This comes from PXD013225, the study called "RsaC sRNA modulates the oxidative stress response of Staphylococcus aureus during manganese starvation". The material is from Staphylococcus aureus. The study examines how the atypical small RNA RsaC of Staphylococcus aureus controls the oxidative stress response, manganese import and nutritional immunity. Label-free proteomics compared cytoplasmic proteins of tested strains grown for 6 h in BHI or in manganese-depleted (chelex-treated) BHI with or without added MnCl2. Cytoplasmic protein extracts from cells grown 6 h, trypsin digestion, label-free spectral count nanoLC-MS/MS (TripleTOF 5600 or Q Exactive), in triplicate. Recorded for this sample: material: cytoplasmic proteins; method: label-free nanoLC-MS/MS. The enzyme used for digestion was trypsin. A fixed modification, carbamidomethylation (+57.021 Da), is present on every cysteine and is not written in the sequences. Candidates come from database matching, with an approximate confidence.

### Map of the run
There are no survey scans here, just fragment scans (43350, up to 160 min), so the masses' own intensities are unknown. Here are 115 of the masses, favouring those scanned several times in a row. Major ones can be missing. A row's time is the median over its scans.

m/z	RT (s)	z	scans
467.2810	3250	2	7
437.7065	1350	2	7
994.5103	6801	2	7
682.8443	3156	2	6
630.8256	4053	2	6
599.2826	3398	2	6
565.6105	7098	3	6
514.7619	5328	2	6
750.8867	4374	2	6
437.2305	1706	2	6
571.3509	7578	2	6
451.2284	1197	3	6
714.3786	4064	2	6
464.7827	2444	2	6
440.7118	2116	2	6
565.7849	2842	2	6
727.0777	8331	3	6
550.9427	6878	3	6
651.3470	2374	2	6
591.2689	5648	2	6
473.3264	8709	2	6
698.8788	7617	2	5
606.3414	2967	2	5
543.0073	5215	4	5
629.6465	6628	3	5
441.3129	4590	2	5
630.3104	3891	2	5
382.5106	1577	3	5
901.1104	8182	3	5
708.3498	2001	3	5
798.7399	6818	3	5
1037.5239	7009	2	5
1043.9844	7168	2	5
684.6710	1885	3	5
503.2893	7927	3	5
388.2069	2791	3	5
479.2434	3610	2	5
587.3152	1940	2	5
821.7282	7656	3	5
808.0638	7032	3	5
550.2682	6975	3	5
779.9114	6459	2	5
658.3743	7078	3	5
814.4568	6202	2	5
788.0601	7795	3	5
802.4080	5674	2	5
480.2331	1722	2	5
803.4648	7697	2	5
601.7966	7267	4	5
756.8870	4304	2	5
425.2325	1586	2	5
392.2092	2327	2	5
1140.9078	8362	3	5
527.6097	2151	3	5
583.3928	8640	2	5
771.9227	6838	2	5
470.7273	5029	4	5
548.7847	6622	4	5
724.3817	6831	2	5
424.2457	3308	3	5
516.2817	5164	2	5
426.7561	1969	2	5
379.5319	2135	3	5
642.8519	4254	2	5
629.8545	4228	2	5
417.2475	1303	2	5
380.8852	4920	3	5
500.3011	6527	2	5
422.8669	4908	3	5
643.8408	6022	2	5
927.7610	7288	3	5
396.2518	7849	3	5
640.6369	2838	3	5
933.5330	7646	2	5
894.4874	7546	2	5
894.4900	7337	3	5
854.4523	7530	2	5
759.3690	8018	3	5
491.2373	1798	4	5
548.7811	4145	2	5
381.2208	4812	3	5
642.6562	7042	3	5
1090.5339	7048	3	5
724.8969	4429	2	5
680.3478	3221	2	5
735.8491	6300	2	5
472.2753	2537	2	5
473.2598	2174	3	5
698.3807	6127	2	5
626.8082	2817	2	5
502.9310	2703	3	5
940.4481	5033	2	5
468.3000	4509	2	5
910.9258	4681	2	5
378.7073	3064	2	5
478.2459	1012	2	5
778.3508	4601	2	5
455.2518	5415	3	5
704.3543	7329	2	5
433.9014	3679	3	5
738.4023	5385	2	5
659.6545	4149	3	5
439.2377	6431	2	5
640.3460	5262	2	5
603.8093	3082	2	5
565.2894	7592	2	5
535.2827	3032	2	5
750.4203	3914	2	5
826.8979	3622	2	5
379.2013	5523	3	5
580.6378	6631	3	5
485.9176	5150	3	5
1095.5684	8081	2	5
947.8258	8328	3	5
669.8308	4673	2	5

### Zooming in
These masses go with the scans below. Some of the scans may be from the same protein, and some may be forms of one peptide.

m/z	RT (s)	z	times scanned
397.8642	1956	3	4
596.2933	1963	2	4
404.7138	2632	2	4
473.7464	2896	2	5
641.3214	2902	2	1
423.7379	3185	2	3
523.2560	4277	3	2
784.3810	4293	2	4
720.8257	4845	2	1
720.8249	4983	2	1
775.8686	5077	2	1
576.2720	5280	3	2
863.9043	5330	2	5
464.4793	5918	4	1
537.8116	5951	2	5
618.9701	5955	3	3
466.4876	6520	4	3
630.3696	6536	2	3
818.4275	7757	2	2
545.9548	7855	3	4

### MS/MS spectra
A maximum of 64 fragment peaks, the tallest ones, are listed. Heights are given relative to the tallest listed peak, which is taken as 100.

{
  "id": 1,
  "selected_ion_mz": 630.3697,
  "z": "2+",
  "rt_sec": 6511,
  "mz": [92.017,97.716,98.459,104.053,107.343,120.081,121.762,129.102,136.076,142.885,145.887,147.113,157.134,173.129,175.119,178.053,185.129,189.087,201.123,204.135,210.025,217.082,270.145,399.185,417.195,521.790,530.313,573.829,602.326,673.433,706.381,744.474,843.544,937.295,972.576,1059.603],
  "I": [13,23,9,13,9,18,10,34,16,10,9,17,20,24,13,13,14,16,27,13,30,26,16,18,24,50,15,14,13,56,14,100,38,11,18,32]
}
What each peak is:
m/z 147.113: y_1
m/z 204.135: y_2
m/z 673.433: y_6
m/z 744.474: y_7
m/z 843.544: y_8
m/z 972.576: y_9
m/z 1059.603: y_10
m/z 530.313: y_10 2+
m/z 573.829: y_11 2+
m/z 201.123: b_2
m/z 417.195: b_4
m/z 129.102: y_1-H2O
m/z 521.790: y_10-NH3 2+
m/z 270.145: b_3-H2O
m/z 399.185: b_4-H2O
m/z 173.129: a_2
m/z 189.087: int SE-CO
m/z 217.082: int SE
Assignment: LSSEVASILRGK - high
Protein: Large ribosomal subunit protein uL13 (rplM, Q99S51)

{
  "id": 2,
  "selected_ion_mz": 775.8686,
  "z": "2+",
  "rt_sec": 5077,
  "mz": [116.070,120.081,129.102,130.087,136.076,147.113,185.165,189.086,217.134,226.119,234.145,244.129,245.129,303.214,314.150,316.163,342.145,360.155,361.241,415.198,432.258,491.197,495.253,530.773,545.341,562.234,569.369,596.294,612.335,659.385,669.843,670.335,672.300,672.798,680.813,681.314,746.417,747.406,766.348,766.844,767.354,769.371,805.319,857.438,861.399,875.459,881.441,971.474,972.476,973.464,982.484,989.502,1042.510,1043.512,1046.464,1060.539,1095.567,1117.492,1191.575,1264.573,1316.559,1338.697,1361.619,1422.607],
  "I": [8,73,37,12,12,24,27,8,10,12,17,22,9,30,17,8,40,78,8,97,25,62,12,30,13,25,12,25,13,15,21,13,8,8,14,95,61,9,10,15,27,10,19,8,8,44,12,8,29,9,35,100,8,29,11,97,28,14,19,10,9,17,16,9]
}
What each peak is:
m/z 147.113: y_1
m/z 303.214: y_2
m/z 432.258: y_3
m/z 545.341: y_4
m/z 659.385: y_5
m/z 746.417: y_6
m/z 875.459: y_7
m/z 989.502: y_8
m/z 495.253: y_8 2+
m/z 1060.539: y_9
m/z 530.773: y_9 2+
m/z 1191.575: y_10
m/z 596.294: y_10 2+
m/z 360.155: b_3
m/z 491.197: b_4
m/z 562.234: b_5
m/z 805.319: b_7
m/z 129.102: y_1-H2O
m/z 130.087: y_1-NH3
m/z 972.476: y_8-NH3
m/z 1043.512: y_9-NH3
m/z 342.145: b_3-H2O
m/z 767.354: precursor-NH3 2+
m/z 120.081: immonium F
Assignment: (-17.03)-QTFMANESNIERK - high
Protein: Large ribosomal subunit protein uL13 (rplM, Q99S51)
Likely also present: VIDKLTNENYTIK (2+), giving b_5 569.369, y_7 881.441, y_8 982.484, y_9 1095.567, y_11 1338.697

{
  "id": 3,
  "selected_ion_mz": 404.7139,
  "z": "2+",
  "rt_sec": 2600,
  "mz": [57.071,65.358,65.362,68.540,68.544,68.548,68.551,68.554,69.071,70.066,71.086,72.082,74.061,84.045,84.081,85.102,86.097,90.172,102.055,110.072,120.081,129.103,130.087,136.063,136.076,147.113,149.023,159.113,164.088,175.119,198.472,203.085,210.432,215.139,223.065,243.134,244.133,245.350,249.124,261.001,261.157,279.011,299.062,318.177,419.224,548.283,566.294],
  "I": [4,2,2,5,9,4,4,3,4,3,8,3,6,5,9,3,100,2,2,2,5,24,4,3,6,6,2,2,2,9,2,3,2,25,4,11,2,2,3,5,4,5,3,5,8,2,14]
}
What each peak is:
m/z 147.113: y_1
m/z 261.157: y_2
m/z 318.177: y_3
m/z 419.224: y_4
m/z 566.294: y_5
m/z 243.134: b_2
m/z 129.103: y_1-H2O
m/z 130.087: y_1-NH3
m/z 244.133: y_2-NH3
m/z 548.283: y_5-H2O
m/z 215.139: a_2
m/z 249.124: int FT
m/z 74.061: immonium T
m/z 84.045: immonium E-H2O
m/z 84.081: immonium K-NH3
m/z 86.097: immonium L/I
m/z 102.055: immonium E
m/z 120.081: immonium F
Assignment: IEFTGNK - high
Protein: Large ribosomal subunit protein uL13 (rplM, Q99S51)

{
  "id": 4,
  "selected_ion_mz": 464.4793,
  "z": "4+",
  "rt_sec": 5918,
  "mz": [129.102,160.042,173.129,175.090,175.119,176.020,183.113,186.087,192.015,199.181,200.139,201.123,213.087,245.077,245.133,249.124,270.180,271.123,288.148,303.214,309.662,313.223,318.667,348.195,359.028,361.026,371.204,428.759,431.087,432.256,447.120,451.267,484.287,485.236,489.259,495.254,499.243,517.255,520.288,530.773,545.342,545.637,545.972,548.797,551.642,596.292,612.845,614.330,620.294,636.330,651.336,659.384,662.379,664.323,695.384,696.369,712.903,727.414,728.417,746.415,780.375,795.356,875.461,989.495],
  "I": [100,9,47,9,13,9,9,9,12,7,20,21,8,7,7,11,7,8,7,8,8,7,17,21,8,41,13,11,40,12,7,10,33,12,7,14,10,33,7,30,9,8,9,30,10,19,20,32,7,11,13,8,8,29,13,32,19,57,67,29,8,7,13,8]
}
Relative to scan 2, the neutral mass is about 304.17 Da heavier. Recurring here: that scan's y_4, y_5, y_6, y_7, y_8, y_8 2+, y_9 2+ and y_10 2+. Moved by the same mass: scan 2's b_3 to 664.323 (b_5 here), b_4 to 795.356 (b_6 here).
What each peak is:
m/z 303.214: y_2
m/z 432.256: y_3
m/z 545.342: y_4
m/z 659.384: y_5
m/z 746.415: y_6
m/z 875.461: y_7
m/z 989.495: y_8
m/z 495.254: y_8 2+
m/z 530.773: y_9 2+
m/z 596.292: y_10 2+
m/z 288.148: b_2
m/z 517.255: b_4
m/z 664.323: b_5
m/z 795.356: b_6
m/z 129.102: y_1-H2O
m/z 271.123: b_2-NH3
m/z 499.243: b_4-H2O
m/z 489.259: a_4
m/z 636.330: a_5
Assignment: MRQTFMANESNIERK - high
Protein: Large ribosomal subunit protein uL13 (rplM, Q99S51)

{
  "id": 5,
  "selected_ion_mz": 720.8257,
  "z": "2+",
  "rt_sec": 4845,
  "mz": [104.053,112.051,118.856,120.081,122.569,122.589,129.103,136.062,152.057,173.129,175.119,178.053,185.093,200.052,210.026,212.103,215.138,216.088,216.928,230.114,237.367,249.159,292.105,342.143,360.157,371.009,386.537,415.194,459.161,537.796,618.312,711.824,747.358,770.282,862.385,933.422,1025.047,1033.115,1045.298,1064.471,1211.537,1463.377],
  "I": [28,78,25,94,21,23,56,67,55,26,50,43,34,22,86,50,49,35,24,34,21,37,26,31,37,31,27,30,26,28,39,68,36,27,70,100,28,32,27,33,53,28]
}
What each peak is:
m/z 175.119: y_1
m/z 618.312: y_5
m/z 747.358: y_6
m/z 862.385: y_7
m/z 933.422: y_8
m/z 1064.471: y_9
m/z 1211.537: y_10
m/z 230.114: b_2
m/z 212.103: b_2-H2O
m/z 360.157: b_3-NH3
m/z 711.824: precursor-H2O 2+
m/z 104.053: immonium M
m/z 120.081: immonium F
Assignment: QTFMAN(+0.98)ESNIER - high
Protein: Large ribosomal subunit protein uL13 (rplM, Q99S51)

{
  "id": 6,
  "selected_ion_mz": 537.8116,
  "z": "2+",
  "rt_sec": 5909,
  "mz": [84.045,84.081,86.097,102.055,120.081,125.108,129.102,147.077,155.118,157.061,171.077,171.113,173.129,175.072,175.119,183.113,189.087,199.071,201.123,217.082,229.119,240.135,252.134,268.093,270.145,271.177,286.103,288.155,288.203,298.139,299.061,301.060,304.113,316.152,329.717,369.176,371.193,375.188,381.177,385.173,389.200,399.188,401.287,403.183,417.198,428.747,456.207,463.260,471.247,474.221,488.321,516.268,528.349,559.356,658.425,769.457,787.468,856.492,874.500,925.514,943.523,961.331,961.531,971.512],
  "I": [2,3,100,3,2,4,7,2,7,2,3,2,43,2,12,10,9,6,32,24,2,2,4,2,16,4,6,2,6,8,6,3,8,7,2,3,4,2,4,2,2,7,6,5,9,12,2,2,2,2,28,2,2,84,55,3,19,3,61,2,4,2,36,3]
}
Compared with scan 1, this peptide measures about 185.12 Da lighter. Recurring here: scan 1's b_2 and b_4. Moved by the same mass: that scan's y_6 to 488.321 (y_4 here), y_7 to 559.356 (y_5 here), y_8 to 658.425 (y_6 here), y_9 to 787.468 (y_7 here), y_10 to 874.500 (y_8 here).
What each peak is:
m/z 175.119: y_1
m/z 288.203: y_2
m/z 401.287: y_3
m/z 488.321: y_4
m/z 559.356: y_5
m/z 658.425: y_6
m/z 329.717: y_6 2+
m/z 787.468: y_7
m/z 874.500: y_8
m/z 961.531: y_9
m/z 201.123: b_2
m/z 288.155: b_3
m/z 417.198: b_4
m/z 516.268: b_5
m/z 271.177: y_2-NH3
m/z 769.457: y_7-H2O
m/z 856.492: y_8-H2O
m/z 428.747: y_8-H2O 2+
m/z 943.523: y_9-H2O
m/z 183.113: b_2-H2O
m/z 270.145: b_3-H2O
m/z 399.188: b_4-H2O
m/z 173.129: a_2
m/z 389.200: a_4
m/z 147.077: int SS-CO
m/z 157.061: int SS-H2O
m/z 171.113: int VA
m/z 175.072: int SS
m/z 189.087: int SE-CO
m/z 199.071: int SE-H2O
m/z 217.082: int SE
m/z 229.119: int EV
m/z 286.103: int SSE-H2O
m/z 298.139: int SEV-H2O
m/z 304.113: int SSE
m/z 316.152: int SEV
m/z 403.183: int SSEV
m/z 84.045: immonium E-H2O
m/z 86.097: immonium L/I
m/z 102.055: immonium E
Assignment: LSSEVASILR - high
Protein: Large ribosomal subunit protein uL13 (rplM, Q99S51)

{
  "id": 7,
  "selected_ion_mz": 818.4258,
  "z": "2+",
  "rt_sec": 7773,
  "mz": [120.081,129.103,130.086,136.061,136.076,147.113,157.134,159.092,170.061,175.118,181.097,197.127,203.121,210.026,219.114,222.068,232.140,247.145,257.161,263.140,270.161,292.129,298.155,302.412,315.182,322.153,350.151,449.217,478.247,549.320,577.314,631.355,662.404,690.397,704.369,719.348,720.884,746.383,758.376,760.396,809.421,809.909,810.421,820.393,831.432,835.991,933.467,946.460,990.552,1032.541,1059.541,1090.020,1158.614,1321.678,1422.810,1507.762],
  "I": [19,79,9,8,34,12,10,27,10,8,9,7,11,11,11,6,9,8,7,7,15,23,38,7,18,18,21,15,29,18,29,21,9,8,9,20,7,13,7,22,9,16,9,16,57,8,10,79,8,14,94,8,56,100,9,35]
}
What each peak is:
m/z 175.118: y_1
m/z 232.140: y_2
m/z 631.355: y_6
m/z 760.396: y_7
m/z 831.432: y_8
m/z 946.460: y_9
m/z 1059.541: y_10
m/z 1158.614: y_11
m/z 1321.678: y_12
m/z 1507.762: y_13
m/z 315.182: b_2
m/z 478.247: b_3
m/z 577.314: b_4
m/z 690.397: b_5
m/z 298.155: b_2-NH3
m/z 549.320: a_4
m/z 662.404: a_5
m/z 809.421: precursor-H2O 2+
m/z 809.909: precursor-NH3 2+
m/z 263.140: int YV
m/z 322.153: int WY-CO
m/z 350.151: int WY
m/z 449.217: int WYV
m/z 136.076: immonium Y
m/z 159.092: immonium W
Assignment: KWYVIDAEGQTLGR - high
Protein: Large ribosomal subunit protein uL13 (rplM, Q99S51)

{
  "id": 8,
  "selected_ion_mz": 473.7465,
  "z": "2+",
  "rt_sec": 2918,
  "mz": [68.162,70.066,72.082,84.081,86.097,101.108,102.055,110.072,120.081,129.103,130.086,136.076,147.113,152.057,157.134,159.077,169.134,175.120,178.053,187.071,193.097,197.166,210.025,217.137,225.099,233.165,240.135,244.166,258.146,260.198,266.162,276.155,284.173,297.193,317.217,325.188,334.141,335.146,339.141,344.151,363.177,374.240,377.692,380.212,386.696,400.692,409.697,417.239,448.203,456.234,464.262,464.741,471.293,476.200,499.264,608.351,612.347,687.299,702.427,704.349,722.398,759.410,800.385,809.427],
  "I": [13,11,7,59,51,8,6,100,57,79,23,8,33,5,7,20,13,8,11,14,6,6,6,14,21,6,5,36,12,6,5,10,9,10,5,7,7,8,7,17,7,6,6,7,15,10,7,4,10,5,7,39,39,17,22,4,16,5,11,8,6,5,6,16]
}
What each peak is:
m/z 147.113: y_1
m/z 260.198: y_2
m/z 317.217: y_3
m/z 374.240: y_4
m/z 471.293: y_5
m/z 608.351: y_6
m/z 722.398: y_7
m/z 809.427: y_8
m/z 225.099: b_2
m/z 339.141: b_3
m/z 476.200: b_4
m/z 687.299: b_7
m/z 344.151: b_7 2+
m/z 800.385: b_8
m/z 400.692: b_8 2+
m/z 129.103: y_1-H2O
m/z 130.086: y_1-NH3
m/z 335.146: b_7-H2O 2+
m/z 448.203: a_4
m/z 464.741: precursor-H2O 2+
m/z 325.188: int PGGI
m/z 70.066: immonium P
m/z 84.081: immonium K-NH3
m/z 86.097: immonium L/I
m/z 101.108: immonium K
m/z 110.072: immonium H
Assignment: HSNHPGGIK - high
Protein: Large ribosomal subunit protein uL13 (rplM, Q99S51)

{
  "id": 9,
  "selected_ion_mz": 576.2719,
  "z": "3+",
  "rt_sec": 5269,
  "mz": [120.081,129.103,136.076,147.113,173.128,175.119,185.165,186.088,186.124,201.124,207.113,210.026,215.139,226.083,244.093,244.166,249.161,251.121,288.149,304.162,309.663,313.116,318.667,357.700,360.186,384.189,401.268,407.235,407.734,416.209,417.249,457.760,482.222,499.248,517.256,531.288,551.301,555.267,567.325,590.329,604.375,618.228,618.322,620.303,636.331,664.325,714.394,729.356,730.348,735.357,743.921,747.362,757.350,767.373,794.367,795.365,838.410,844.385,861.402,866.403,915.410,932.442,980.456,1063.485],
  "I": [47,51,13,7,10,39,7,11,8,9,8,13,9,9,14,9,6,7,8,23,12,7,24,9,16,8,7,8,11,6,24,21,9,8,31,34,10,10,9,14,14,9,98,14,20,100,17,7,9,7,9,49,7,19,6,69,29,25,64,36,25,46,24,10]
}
Relative to scan 4, this peptide measures about 128.09 Da lighter. Recurring here: scan 4's b_2, b_4, b_5 and b_6. Shifted by that mass: that scan's y_2 to 175.119 (y_1 here), y_3 to 304.162 (y_2 here), y_4 to 417.249 (y_3 here), y_5 to 531.288 (y_4 here), y_6 to 618.322 (y_5 here).
What each peak is:
m/z 175.119: y_1
m/z 304.162: y_2
m/z 417.249: y_3
m/z 531.288: y_4
m/z 618.322: y_5
m/z 309.663: y_5 2+
m/z 747.362: y_6
m/z 861.402: y_7
m/z 932.442: y_8
m/z 1063.485: y_9
m/z 288.149: b_2
m/z 416.209: b_3
m/z 517.256: b_4
m/z 664.325: b_5
m/z 795.365: b_6
m/z 866.403: b_7
m/z 729.356: y_6-H2O
m/z 844.385: y_7-NH3
m/z 915.410: y_8-NH3
m/z 499.248: b_4-H2O
m/z 636.331: a_5
m/z 767.373: a_6
m/z 838.410: a_7
m/z 186.088: int AN
m/z 226.083: int NE-H2O
m/z 244.093: int NE
m/z 120.081: immonium F
Assignment: MRQTFMANESNIER - high
Protein: Large ribosomal subunit protein uL13 (rplM, Q99S51)

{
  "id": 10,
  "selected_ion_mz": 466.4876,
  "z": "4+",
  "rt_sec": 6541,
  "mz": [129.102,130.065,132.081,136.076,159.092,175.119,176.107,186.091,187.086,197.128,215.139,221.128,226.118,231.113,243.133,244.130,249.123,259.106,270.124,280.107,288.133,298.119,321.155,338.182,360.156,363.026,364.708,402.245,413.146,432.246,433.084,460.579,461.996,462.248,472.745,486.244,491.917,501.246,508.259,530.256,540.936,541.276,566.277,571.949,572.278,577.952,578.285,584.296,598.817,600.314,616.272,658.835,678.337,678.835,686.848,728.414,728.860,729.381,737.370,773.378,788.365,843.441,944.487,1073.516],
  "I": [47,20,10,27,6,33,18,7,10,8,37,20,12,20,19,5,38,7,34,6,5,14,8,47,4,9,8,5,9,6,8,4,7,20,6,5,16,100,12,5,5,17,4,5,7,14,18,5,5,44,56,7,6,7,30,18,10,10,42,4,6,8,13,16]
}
What each peak is:
m/z 175.119: y_1
m/z 338.182: y_2
m/z 501.246: y_3
m/z 600.314: y_4
m/z 728.414: y_5
m/z 364.708: y_5 2+
m/z 843.441: y_6
m/z 944.487: y_7
m/z 472.745: y_7 2+
m/z 686.848: y_11 2+
m/z 737.370: y_12 2+
m/z 491.917: y_12 3+
m/z 540.936: y_13 3+
m/z 243.133: b_2
m/z 321.155: y_2-NH3
m/z 678.337: y_11-NH3 2+
m/z 728.860: y_12-NH3 2+
m/z 530.256: b_5-H2O
m/z 773.378: b_7-NH3
m/z 215.139: a_2
m/z 221.128: int FT-CO
m/z 231.113: int FT-H2O
m/z 244.130: int DK
m/z 249.123: int FT
m/z 136.076: immonium Y
m/z 678.835: y_11-NH3 2+ iso1
Assignment: IEFTGNKETDKVYYR - high
Protein: Large ribosomal subunit protein uL13 (rplM, Q99S51)

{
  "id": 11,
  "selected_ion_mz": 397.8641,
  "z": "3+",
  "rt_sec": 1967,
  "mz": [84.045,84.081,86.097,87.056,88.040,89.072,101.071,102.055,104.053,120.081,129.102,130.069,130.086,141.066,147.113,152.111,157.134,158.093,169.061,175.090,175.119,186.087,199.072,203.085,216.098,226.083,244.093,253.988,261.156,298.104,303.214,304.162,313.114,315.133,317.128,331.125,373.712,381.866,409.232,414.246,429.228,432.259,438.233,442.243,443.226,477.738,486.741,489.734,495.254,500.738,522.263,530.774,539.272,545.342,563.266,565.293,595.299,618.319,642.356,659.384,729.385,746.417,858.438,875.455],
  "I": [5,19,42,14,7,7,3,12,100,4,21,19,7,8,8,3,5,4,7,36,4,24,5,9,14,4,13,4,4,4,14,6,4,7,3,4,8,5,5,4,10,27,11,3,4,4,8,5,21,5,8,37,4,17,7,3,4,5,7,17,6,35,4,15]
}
Against scan 4, the neutral mass is about 663.32 Da lighter. The peaks in common include scan 4's y_2, y_3, y_4, y_5, y_6, y_7, y_8 2+ and y_9 2+.
What each peak is:
m/z 147.113: y_1
m/z 303.214: y_2
m/z 152.111: y_2 2+
m/z 432.259: y_3
m/z 545.342: y_4
m/z 659.384: y_5
m/z 746.417: y_6
m/z 373.712: y_6 2+
m/z 875.455: y_7
m/z 438.233: y_7 2+
m/z 495.254: y_8 2+
m/z 530.774: y_9 2+
m/z 203.085: b_2
m/z 317.128: b_3
m/z 129.102: y_1-H2O
m/z 130.086: y_1-NH3
m/z 414.246: y_3-H2O
m/z 642.356: y_5-NH3
m/z 729.385: y_6-NH3
m/z 858.438: y_7-NH3
m/z 429.228: y_7-H2O 2+
m/z 486.741: y_8-NH3 2+
m/z 522.263: y_9-NH3 2+
m/z 175.090: a_2
m/z 158.093: int AN-CO
m/z 186.087: int AN
m/z 216.098: int NE-CO
m/z 226.083: int NE-H2O
m/z 244.093: int NE
m/z 313.114: int NES-H2O
m/z 315.133: int ANE
m/z 331.125: int NES
m/z 84.045: immonium E-H2O
m/z 84.081: immonium K-NH3
m/z 86.097: immonium L/I
m/z 87.056: immonium N
m/z 102.055: immonium E
m/z 104.053: immonium M
Assignment: MANESNIERK - high
Protein: Large ribosomal subunit protein uL13 (rplM, Q99S51)

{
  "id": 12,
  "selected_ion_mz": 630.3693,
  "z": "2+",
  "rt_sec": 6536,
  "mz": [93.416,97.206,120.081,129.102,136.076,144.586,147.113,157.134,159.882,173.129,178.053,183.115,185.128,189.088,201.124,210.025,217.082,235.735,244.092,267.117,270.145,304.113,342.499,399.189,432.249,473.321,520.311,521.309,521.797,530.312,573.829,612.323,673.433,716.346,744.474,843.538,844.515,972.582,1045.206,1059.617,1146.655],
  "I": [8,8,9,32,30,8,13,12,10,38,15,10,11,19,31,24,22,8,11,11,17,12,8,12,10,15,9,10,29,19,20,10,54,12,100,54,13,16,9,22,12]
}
The same precursor as scan 1 and at about the same time. The peaks in common include that scan's y_1, y_6, y_7, y_8, y_9, y_10, y_10 2+ and y_11 2+.
What each peak is:
m/z 147.113: y_1
m/z 473.321: y_4
m/z 673.433: y_6
m/z 744.474: y_7
m/z 843.538: y_8
m/z 972.582: y_9
m/z 1059.617: y_10
m/z 530.312: y_10 2+
m/z 1146.655: y_11
m/z 573.829: y_11 2+
m/z 201.124: b_2
m/z 129.102: y_1-H2O
m/z 521.309: y_10-H2O 2+
m/z 521.797: y_10-NH3 2+
m/z 183.115: b_2-H2O
m/z 270.145: b_3-H2O
m/z 399.189: b_4-H2O
m/z 173.129: a_2
m/z 189.088: int SE-CO
m/z 217.082: int SE
m/z 304.113: int SSE
Assignment: LSSEVASILRGK - high
Protein: Large ribosomal subunit protein uL13 (rplM, Q99S51)

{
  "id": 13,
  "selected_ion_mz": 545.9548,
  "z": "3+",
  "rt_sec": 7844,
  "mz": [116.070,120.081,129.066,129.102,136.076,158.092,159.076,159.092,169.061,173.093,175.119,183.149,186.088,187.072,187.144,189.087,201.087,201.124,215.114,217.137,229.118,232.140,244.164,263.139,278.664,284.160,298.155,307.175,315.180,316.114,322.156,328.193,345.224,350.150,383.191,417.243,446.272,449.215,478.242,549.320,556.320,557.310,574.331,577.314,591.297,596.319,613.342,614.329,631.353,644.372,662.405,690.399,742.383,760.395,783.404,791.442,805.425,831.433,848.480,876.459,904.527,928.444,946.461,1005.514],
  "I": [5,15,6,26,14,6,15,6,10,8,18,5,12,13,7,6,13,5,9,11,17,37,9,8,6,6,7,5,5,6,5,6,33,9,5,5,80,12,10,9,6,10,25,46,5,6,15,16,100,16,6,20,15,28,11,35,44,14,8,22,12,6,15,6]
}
Same neutral mass as scan 7, in a different charge state. Shared peaks include that scan's b_4, b_5, y_1, y_2, y_6, y_7, y_8 and y_9.
What each peak is:
m/z 175.119: y_1
m/z 232.140: y_2
m/z 345.224: y_3
m/z 446.272: y_4
m/z 574.331: y_5
m/z 631.353: y_6
m/z 760.395: y_7
m/z 831.433: y_8
m/z 946.461: y_9
m/z 315.180: b_2
m/z 158.092: b_2 2+
m/z 478.242: b_3
m/z 577.314: b_4
m/z 690.399: b_5
m/z 805.425: b_6
m/z 876.459: b_7
m/z 215.114: y_2-NH3
m/z 556.320: y_5-H2O
m/z 557.310: y_5-NH3
m/z 278.664: y_5-H2O 2+
m/z 613.342: y_6-H2O
m/z 614.329: y_6-NH3
m/z 307.175: y_6-H2O 2+
m/z 742.383: y_7-H2O
m/z 928.444: y_9-H2O
m/z 298.155: b_2-NH3
m/z 549.320: a_4
m/z 662.405: a_5
m/z 159.076: int DA-CO
m/z 173.093: int AE-CO
m/z 186.088: int GQ
m/z 187.072: int DA
m/z 201.087: int AE
m/z 201.124: int ID-CO
m/z 229.118: int ID
m/z 263.139: int YV
m/z 316.114: int DAE
m/z 322.156: int WY-CO
m/z 350.150: int WY
m/z 449.215: int WYV
m/z 136.076: immonium Y
m/z 159.092: immonium W
Assignment: KWYVIDAEGQTLGR - high
Protein: Large ribosomal subunit protein uL13 (rplM, Q99S51)

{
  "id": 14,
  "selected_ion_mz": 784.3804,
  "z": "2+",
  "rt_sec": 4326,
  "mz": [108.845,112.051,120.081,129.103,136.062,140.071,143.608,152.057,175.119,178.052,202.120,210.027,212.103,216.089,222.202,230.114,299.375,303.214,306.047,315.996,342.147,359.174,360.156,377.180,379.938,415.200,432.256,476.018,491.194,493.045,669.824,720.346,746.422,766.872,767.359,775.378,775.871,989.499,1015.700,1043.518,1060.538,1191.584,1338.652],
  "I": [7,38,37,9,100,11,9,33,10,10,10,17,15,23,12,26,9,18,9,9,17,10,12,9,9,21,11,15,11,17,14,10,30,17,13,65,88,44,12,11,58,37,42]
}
Against scan 2, this peptide measures about 17.02 Da heavier. The peaks in common include that scan's y_2, y_3, y_6, y_8, y_9 and y_10. Moved by the same mass: scan 2's b_3 to 377.180.
What each peak is:
m/z 303.214: y_2
m/z 432.256: y_3
m/z 746.422: y_6
m/z 989.499: y_8
m/z 1060.538: y_9
m/z 1191.584: y_10
m/z 1338.652: y_11
m/z 669.824: y_11 2+
m/z 720.346: y_12 2+
m/z 230.114: b_2
m/z 377.180: b_3
m/z 129.103: y_1-H2O
m/z 1043.518: y_9-NH3
m/z 212.103: b_2-H2O
m/z 359.174: b_3-H2O
m/z 360.156: b_3-NH3
m/z 491.194: b_4-NH3
m/z 202.120: a_2
m/z 775.378: precursor-H2O 2+
m/z 775.871: precursor-NH3 2+
m/z 120.081: immonium F
Assignment: QTFMANESNIERK - high
Protein: Large ribosomal subunit protein uL13 (rplM, Q99S51)

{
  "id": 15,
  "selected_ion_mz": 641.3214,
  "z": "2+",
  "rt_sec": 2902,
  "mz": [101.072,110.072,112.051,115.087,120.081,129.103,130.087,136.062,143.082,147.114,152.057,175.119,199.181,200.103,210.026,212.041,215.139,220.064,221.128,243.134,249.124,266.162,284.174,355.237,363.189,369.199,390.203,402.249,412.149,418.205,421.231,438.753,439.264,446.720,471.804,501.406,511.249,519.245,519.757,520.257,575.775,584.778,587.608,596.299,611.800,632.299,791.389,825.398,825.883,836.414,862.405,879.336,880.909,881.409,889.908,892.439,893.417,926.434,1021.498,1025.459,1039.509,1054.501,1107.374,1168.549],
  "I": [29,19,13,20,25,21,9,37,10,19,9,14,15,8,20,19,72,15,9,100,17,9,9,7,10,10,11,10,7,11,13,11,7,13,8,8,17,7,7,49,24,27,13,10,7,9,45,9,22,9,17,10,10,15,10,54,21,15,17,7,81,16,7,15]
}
Against scan 3, the neutral mass is about 473.22 Da heavier. Recurring here: that scan's b_2 and y_1. Shifted by that mass: that scan's y_3 to 791.389 (y_7 here), y_4 to 892.439 (y_8 here), y_5 to 1039.509 (y_9 here).
What each peak is:
m/z 147.114: y_1
m/z 363.189: y_3
m/z 791.389: y_7
m/z 892.439: y_8
m/z 446.720: y_8 2+
m/z 1039.509: y_9
m/z 520.257: y_9 2+
m/z 1168.549: y_10
m/z 584.778: y_10 2+
m/z 243.134: b_2
m/z 390.203: b_3
m/z 129.103: y_1-H2O
m/z 130.087: y_1-NH3
m/z 1021.498: y_9-H2O
m/z 511.249: y_9-H2O 2+
m/z 575.775: y_10-H2O 2+
m/z 215.139: a_2
m/z 221.128: int FT-CO
m/z 249.124: int FT
m/z 120.081: immonium F
Assignment: IEFTGNKETDK - high
Protein: Large ribosomal subunit protein uL13 (rplM, Q99S51)

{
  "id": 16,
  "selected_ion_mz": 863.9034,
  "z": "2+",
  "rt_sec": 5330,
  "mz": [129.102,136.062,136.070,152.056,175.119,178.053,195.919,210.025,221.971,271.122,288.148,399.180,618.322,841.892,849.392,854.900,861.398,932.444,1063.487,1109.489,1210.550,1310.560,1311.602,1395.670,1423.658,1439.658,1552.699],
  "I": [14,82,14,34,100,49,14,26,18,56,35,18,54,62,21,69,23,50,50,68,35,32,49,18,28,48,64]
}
Same neutral mass as scan 9, at another charge. Recurring here: scan 9's b_2, y_1, y_5, y_7, y_8 and y_9.
What each peak is:
m/z 175.119: y_1
m/z 618.322: y_5
m/z 861.398: y_7
m/z 932.444: y_8
m/z 1063.487: y_9
m/z 1210.550: y_10
m/z 1311.602: y_11
m/z 1439.658: y_12
m/z 288.148: b_2
m/z 1109.489: b_9
m/z 1310.560: b_11
m/z 1423.658: b_12
m/z 1552.699: b_13
m/z 271.122: b_2-NH3
m/z 399.180: b_3-NH3
m/z 854.900: precursor-H2O 2+
Assignment: MRQTFMANESNIER - high
Protein: Large ribosomal subunit protein uL13 (rplM, Q99S51)

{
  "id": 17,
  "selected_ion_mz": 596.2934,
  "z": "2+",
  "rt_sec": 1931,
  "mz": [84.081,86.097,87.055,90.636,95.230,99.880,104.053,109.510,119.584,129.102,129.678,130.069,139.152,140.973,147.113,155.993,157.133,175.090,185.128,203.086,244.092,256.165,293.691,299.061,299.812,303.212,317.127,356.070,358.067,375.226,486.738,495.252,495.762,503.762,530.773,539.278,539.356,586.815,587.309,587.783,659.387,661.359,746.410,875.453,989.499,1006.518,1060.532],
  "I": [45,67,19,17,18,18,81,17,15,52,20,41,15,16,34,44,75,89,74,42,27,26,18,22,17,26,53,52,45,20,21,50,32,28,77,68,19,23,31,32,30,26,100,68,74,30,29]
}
The same neutral mass as scan 11, at another charge. The peaks in common include scan 11's b_3, y_1, y_2, y_5, y_6, y_7, y_8 2+ and y_9 2+.
What each peak is:
m/z 147.113: y_1
m/z 303.212: y_2
m/z 659.387: y_5
m/z 746.410: y_6
m/z 875.453: y_7
m/z 989.499: y_8
m/z 495.252: y_8 2+
m/z 1060.532: y_9
m/z 530.773: y_9 2+
m/z 203.086: b_2
m/z 317.127: b_3
m/z 129.102: y_1-H2O
m/z 486.738: y_8-NH3 2+
m/z 175.090: a_2
m/z 587.783: precursor-NH3 2+
m/z 244.092: int NE
m/z 84.081: immonium K-NH3
m/z 86.097: immonium L/I
m/z 87.055: immonium N
m/z 104.053: immonium M
Assignment: MANESNIERK - high
Protein: Large ribosomal subunit protein uL13 (rplM, Q99S51)

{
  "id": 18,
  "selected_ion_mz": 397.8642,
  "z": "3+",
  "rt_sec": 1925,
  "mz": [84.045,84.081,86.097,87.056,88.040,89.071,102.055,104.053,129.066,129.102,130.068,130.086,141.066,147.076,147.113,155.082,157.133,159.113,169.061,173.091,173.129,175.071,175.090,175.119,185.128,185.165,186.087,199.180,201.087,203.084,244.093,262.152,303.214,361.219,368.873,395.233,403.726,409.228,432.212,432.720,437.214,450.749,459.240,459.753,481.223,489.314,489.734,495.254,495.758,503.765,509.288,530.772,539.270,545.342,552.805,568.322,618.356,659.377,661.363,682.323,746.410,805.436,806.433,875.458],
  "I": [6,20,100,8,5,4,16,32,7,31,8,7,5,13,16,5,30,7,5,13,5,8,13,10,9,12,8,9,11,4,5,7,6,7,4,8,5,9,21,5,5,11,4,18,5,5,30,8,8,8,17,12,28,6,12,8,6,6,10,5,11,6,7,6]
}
Same precursor as scan 11. The peaks in common include that scan's y_1, y_2, y_4, y_5, y_6, y_7, y_8 2+ and y_9 2+.
What each peak is:
m/z 147.113: y_1
m/z 303.214: y_2
m/z 545.342: y_4
m/z 659.377: y_5
m/z 746.410: y_6
m/z 875.458: y_7
m/z 495.254: y_8 2+
m/z 530.772: y_9 2+
m/z 203.084: b_2
m/z 129.102: y_1-H2O
m/z 130.086: y_1-NH3
m/z 175.090: a_2
m/z 84.045: immonium E-H2O
m/z 84.081: immonium K-NH3
m/z 86.097: immonium L/I
m/z 87.056: immonium N
m/z 102.055: immonium E
m/z 104.053: immonium M
m/z 495.758: y_8 2+ iso1
Assignment: MANESNIERK - high
Protein: Large ribosomal subunit protein uL13 (rplM, Q99S51)

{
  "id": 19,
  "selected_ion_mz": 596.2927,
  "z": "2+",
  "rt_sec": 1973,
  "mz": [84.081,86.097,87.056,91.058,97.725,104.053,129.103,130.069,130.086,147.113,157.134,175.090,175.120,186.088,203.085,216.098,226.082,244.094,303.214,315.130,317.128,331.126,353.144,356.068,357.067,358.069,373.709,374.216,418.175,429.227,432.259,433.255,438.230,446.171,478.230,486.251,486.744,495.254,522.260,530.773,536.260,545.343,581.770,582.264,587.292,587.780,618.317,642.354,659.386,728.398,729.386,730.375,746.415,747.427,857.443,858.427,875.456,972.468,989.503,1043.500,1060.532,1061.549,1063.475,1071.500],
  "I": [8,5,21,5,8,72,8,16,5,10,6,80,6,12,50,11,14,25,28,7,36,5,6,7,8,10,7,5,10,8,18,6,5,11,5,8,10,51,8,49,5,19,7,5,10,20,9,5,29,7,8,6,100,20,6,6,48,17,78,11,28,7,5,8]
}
Same neutral mass as scan 18, in a different charge state. Shared peaks include that scan's y_1, y_2, y_4, y_5, y_6, y_7, y_8 2+ and y_9 2+.
What each peak is:
m/z 147.113: y_1
m/z 303.214: y_2
m/z 432.259: y_3
m/z 545.343: y_4
m/z 659.386: y_5
m/z 746.415: y_6
m/z 373.709: y_6 2+
m/z 875.456: y_7
m/z 438.230: y_7 2+
m/z 989.503: y_8
m/z 495.254: y_8 2+
m/z 1060.532: y_9
m/z 530.773: y_9 2+
m/z 203.085: b_2
m/z 317.128: b_3
m/z 446.171: b_4
m/z 129.103: y_1-H2O
m/z 130.086: y_1-NH3
m/z 642.354: y_5-NH3
m/z 728.398: y_6-H2O
m/z 729.386: y_6-NH3
m/z 857.443: y_7-H2O
m/z 858.427: y_7-NH3
m/z 429.227: y_7-H2O 2+
m/z 972.468: y_8-NH3
m/z 486.251: y_8-H2O 2+
m/z 486.744: y_8-NH3 2+
m/z 522.260: y_9-NH3 2+
m/z 175.090: a_2
m/z 418.175: a_4
m/z 587.292: precursor-H2O 2+
m/z 587.780: precursor-NH3 2+
m/z 186.088: int AN
m/z 216.098: int NE-CO
m/z 226.082: int NE-H2O
m/z 244.094: int NE
m/z 315.130: int ANE
m/z 331.126: int NES
m/z 84.081: immonium K-NH3
m/z 86.097: immonium L/I
m/z 87.056: immonium N
m/z 104.053: immonium M
Assignment: MANESNIERK - high
Protein: Large ribosomal subunit protein uL13 (rplM, Q99S51)

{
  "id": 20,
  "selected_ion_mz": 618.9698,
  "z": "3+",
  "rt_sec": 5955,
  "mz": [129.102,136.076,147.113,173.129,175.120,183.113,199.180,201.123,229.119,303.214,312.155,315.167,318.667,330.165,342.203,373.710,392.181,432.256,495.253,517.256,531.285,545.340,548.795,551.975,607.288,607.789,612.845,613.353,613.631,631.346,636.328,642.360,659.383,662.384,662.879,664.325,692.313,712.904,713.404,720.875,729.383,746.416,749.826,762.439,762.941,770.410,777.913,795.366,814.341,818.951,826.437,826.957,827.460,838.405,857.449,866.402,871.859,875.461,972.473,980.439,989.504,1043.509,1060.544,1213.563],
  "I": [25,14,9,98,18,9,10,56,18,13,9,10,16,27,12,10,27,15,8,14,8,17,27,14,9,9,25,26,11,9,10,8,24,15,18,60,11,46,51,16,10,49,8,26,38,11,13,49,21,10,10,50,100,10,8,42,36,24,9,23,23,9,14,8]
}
Same neutral mass as scan 4, in a different charge state. Recurring here: that scan's y_2, y_3, y_4, y_5, y_6, y_7, y_8 and y_8 2+.
What each peak is:
m/z 147.113: y_1
m/z 303.214: y_2
m/z 432.256: y_3
m/z 545.340: y_4
m/z 659.383: y_5
m/z 746.416: y_6
m/z 373.710: y_6 2+
m/z 875.461: y_7
m/z 989.504: y_8
m/z 495.253: y_8 2+
m/z 1060.544: y_9
m/z 517.256: b_4
m/z 664.325: b_5
m/z 795.366: b_6
m/z 866.402: b_7
m/z 980.439: b_8
m/z 129.102: y_1-H2O
m/z 642.360: y_5-NH3
m/z 729.383: y_6-NH3
m/z 857.449: y_7-H2O
m/z 972.473: y_8-NH3
m/z 1043.509: y_9-NH3
m/z 636.328: a_5
m/z 838.405: a_7
m/z 315.167: int SNI
Assignment: MRQTFMANESNIERK - high
Protein: Large ribosomal subunit protein uL13 (rplM, Q99S51)

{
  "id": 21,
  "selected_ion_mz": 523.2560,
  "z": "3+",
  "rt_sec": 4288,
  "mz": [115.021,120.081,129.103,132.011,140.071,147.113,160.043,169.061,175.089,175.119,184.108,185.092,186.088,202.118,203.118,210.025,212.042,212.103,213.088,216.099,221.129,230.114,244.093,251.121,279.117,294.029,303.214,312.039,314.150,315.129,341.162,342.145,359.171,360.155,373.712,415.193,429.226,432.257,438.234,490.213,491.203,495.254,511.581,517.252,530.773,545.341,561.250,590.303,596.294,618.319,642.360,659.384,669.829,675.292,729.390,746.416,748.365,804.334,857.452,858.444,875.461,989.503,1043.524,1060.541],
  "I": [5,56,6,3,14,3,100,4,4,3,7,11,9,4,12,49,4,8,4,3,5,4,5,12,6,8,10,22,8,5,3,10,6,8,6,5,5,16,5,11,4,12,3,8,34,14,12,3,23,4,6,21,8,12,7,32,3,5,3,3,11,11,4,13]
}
The same neutral mass as scan 14, at another charge. Shared peaks include scan 14's b_2, y_2, y_3, y_6, y_8, y_9 and y_11 2+.
What each peak is:
m/z 147.113: y_1
m/z 303.214: y_2
m/z 432.257: y_3
m/z 545.341: y_4
m/z 659.384: y_5
m/z 746.416: y_6
m/z 373.712: y_6 2+
m/z 875.461: y_7
m/z 438.234: y_7 2+
m/z 989.503: y_8
m/z 495.254: y_8 2+
m/z 1060.541: y_9
m/z 530.773: y_9 2+
m/z 596.294: y_10 2+
m/z 669.829: y_11 2+
m/z 230.114: b_2
m/z 129.103: y_1-H2O
m/z 642.360: y_5-NH3
m/z 729.390: y_6-NH3
m/z 857.452: y_7-H2O
m/z 429.226: y_7-H2O 2+
m/z 212.103: b_2-H2O
m/z 213.088: b_2-NH3
m/z 359.171: b_3-H2O
m/z 360.155: b_3-NH3
m/z 490.213: b_4-H2O
m/z 561.250: b_5-H2O
m/z 675.292: b_6-H2O
m/z 804.334: b_7-H2O
m/z 202.118: a_2
m/z 517.252: precursor-H2O 3+
m/z 186.088: int AN
m/z 216.099: int NE-CO
m/z 244.093: int NE
m/z 251.121: int FM-CO
m/z 279.117: int FM
m/z 315.129: int ANE
m/z 120.081: immonium F
Assignment: QTFMANESNIERK - high
Protein: Large ribosomal subunit protein uL13 (rplM, Q99S51)

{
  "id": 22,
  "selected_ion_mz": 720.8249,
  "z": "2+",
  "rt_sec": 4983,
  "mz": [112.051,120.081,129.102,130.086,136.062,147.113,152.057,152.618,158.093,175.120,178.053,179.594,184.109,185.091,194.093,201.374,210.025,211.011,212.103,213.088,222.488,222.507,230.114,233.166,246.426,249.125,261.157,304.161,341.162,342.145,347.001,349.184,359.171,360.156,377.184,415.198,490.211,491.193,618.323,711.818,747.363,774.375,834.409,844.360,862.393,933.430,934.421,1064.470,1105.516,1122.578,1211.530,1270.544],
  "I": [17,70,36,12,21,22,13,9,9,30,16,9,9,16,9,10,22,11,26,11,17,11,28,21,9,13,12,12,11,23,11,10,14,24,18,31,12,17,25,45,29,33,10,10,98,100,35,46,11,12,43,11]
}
The same precursor as scan 5, but 2 min later. Recurring here: that scan's b_2, y_1, y_5, y_6, y_7, y_8, y_9 and y_10.
What each peak is:
m/z 175.120: y_1
m/z 304.161: y_2
m/z 618.323: y_5
m/z 747.363: y_6
m/z 862.393: y_7
m/z 933.430: y_8
m/z 1064.470: y_9
m/z 1211.530: y_10
m/z 230.114: b_2
m/z 377.184: b_3
m/z 158.093: y_1-NH3
m/z 212.103: b_2-H2O
m/z 213.088: b_2-NH3
m/z 359.171: b_3-H2O
m/z 360.156: b_3-NH3
m/z 490.211: b_4-H2O
m/z 491.193: b_4-NH3
m/z 349.184: a_3
m/z 711.818: precursor-H2O 2+
m/z 249.125: int TF
m/z 120.081: immonium F
Assignment: QTFMAN(+0.98)ESNIER - high
Protein: Large ribosomal subunit protein uL13 (rplM, Q99S51)

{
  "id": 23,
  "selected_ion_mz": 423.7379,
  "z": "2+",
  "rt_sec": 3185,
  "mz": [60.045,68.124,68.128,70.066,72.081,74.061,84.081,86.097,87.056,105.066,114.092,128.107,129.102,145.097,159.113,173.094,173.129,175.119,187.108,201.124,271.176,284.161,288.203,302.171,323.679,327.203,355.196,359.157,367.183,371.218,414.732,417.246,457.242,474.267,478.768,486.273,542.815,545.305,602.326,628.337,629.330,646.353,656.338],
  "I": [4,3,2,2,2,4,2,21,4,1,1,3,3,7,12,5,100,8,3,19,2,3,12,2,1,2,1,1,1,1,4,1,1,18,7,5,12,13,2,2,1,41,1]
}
What each peak is:
m/z 175.119: y_1
m/z 288.203: y_2
m/z 417.246: y_3
m/z 474.267: y_4
m/z 545.305: y_5
m/z 646.353: y_6
m/z 323.679: y_6 2+
m/z 201.124: b_2
m/z 302.171: b_3
m/z 271.176: y_2-NH3
m/z 457.242: y_4-NH3
m/z 628.337: y_6-H2O
m/z 629.330: y_6-NH3
m/z 371.218: y_7-H2O 2+
m/z 284.161: b_3-H2O
m/z 355.196: b_4-H2O
m/z 60.045: a_1
m/z 173.129: a_2
m/z 414.732: precursor-H2O 2+
m/z 359.157: int TAGE
m/z 74.061: immonium T
m/z 86.097: immonium L/I
Assignment: SITAGELR - high
Protein: Large ribosomal subunit protein uL13 (rplM, Q99S51)

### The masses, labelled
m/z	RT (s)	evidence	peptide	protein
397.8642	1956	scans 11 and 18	MANESNIERK	rplM
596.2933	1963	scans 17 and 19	MANESNIERK	rplM
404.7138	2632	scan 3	IEFTGNK	rplM
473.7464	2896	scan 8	HSNHPGGIK	rplM
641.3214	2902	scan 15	IEFTGNKETDK	rplM
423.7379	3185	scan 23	SITAGELR	rplM
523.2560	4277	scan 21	QTFMANESNIERK	rplM
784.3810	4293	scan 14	QTFMANESNIERK	rplM
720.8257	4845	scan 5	QTFMAN(+0.98)ESNIER	rplM
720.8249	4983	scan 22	QTFMAN(+0.98)ESNIER	rplM
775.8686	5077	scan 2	(-17.03)-QTFMANESNIERK	rplM
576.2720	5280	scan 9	MRQTFMANESNIER	rplM
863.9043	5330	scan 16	MRQTFMANESNIER	rplM
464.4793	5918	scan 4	MRQTFMANESNIERK	rplM
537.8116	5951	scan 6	LSSEVASILR	rplM
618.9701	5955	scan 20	MRQTFMANESNIERK	rplM
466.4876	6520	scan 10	IEFTGNKETDKVYYR	rplM
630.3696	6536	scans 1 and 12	LSSEVASILRGK	rplM
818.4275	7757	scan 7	KWYVIDAEGQTLGR	rplM
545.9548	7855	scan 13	KWYVIDAEGQTLGR	rplM

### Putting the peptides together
- Scans 1, 2, 3, 4, 5, 6, 7, 8, 9, 10, 11, 12, 13, 14, 15, 16, 17, 18, 19, 20, 21, 22 and 23: 13 peptides of Large ribosomal subunit protein uL13 (rplM, Q99S51). These scans cover residues 1-40 and 63-94 of its 145 residues.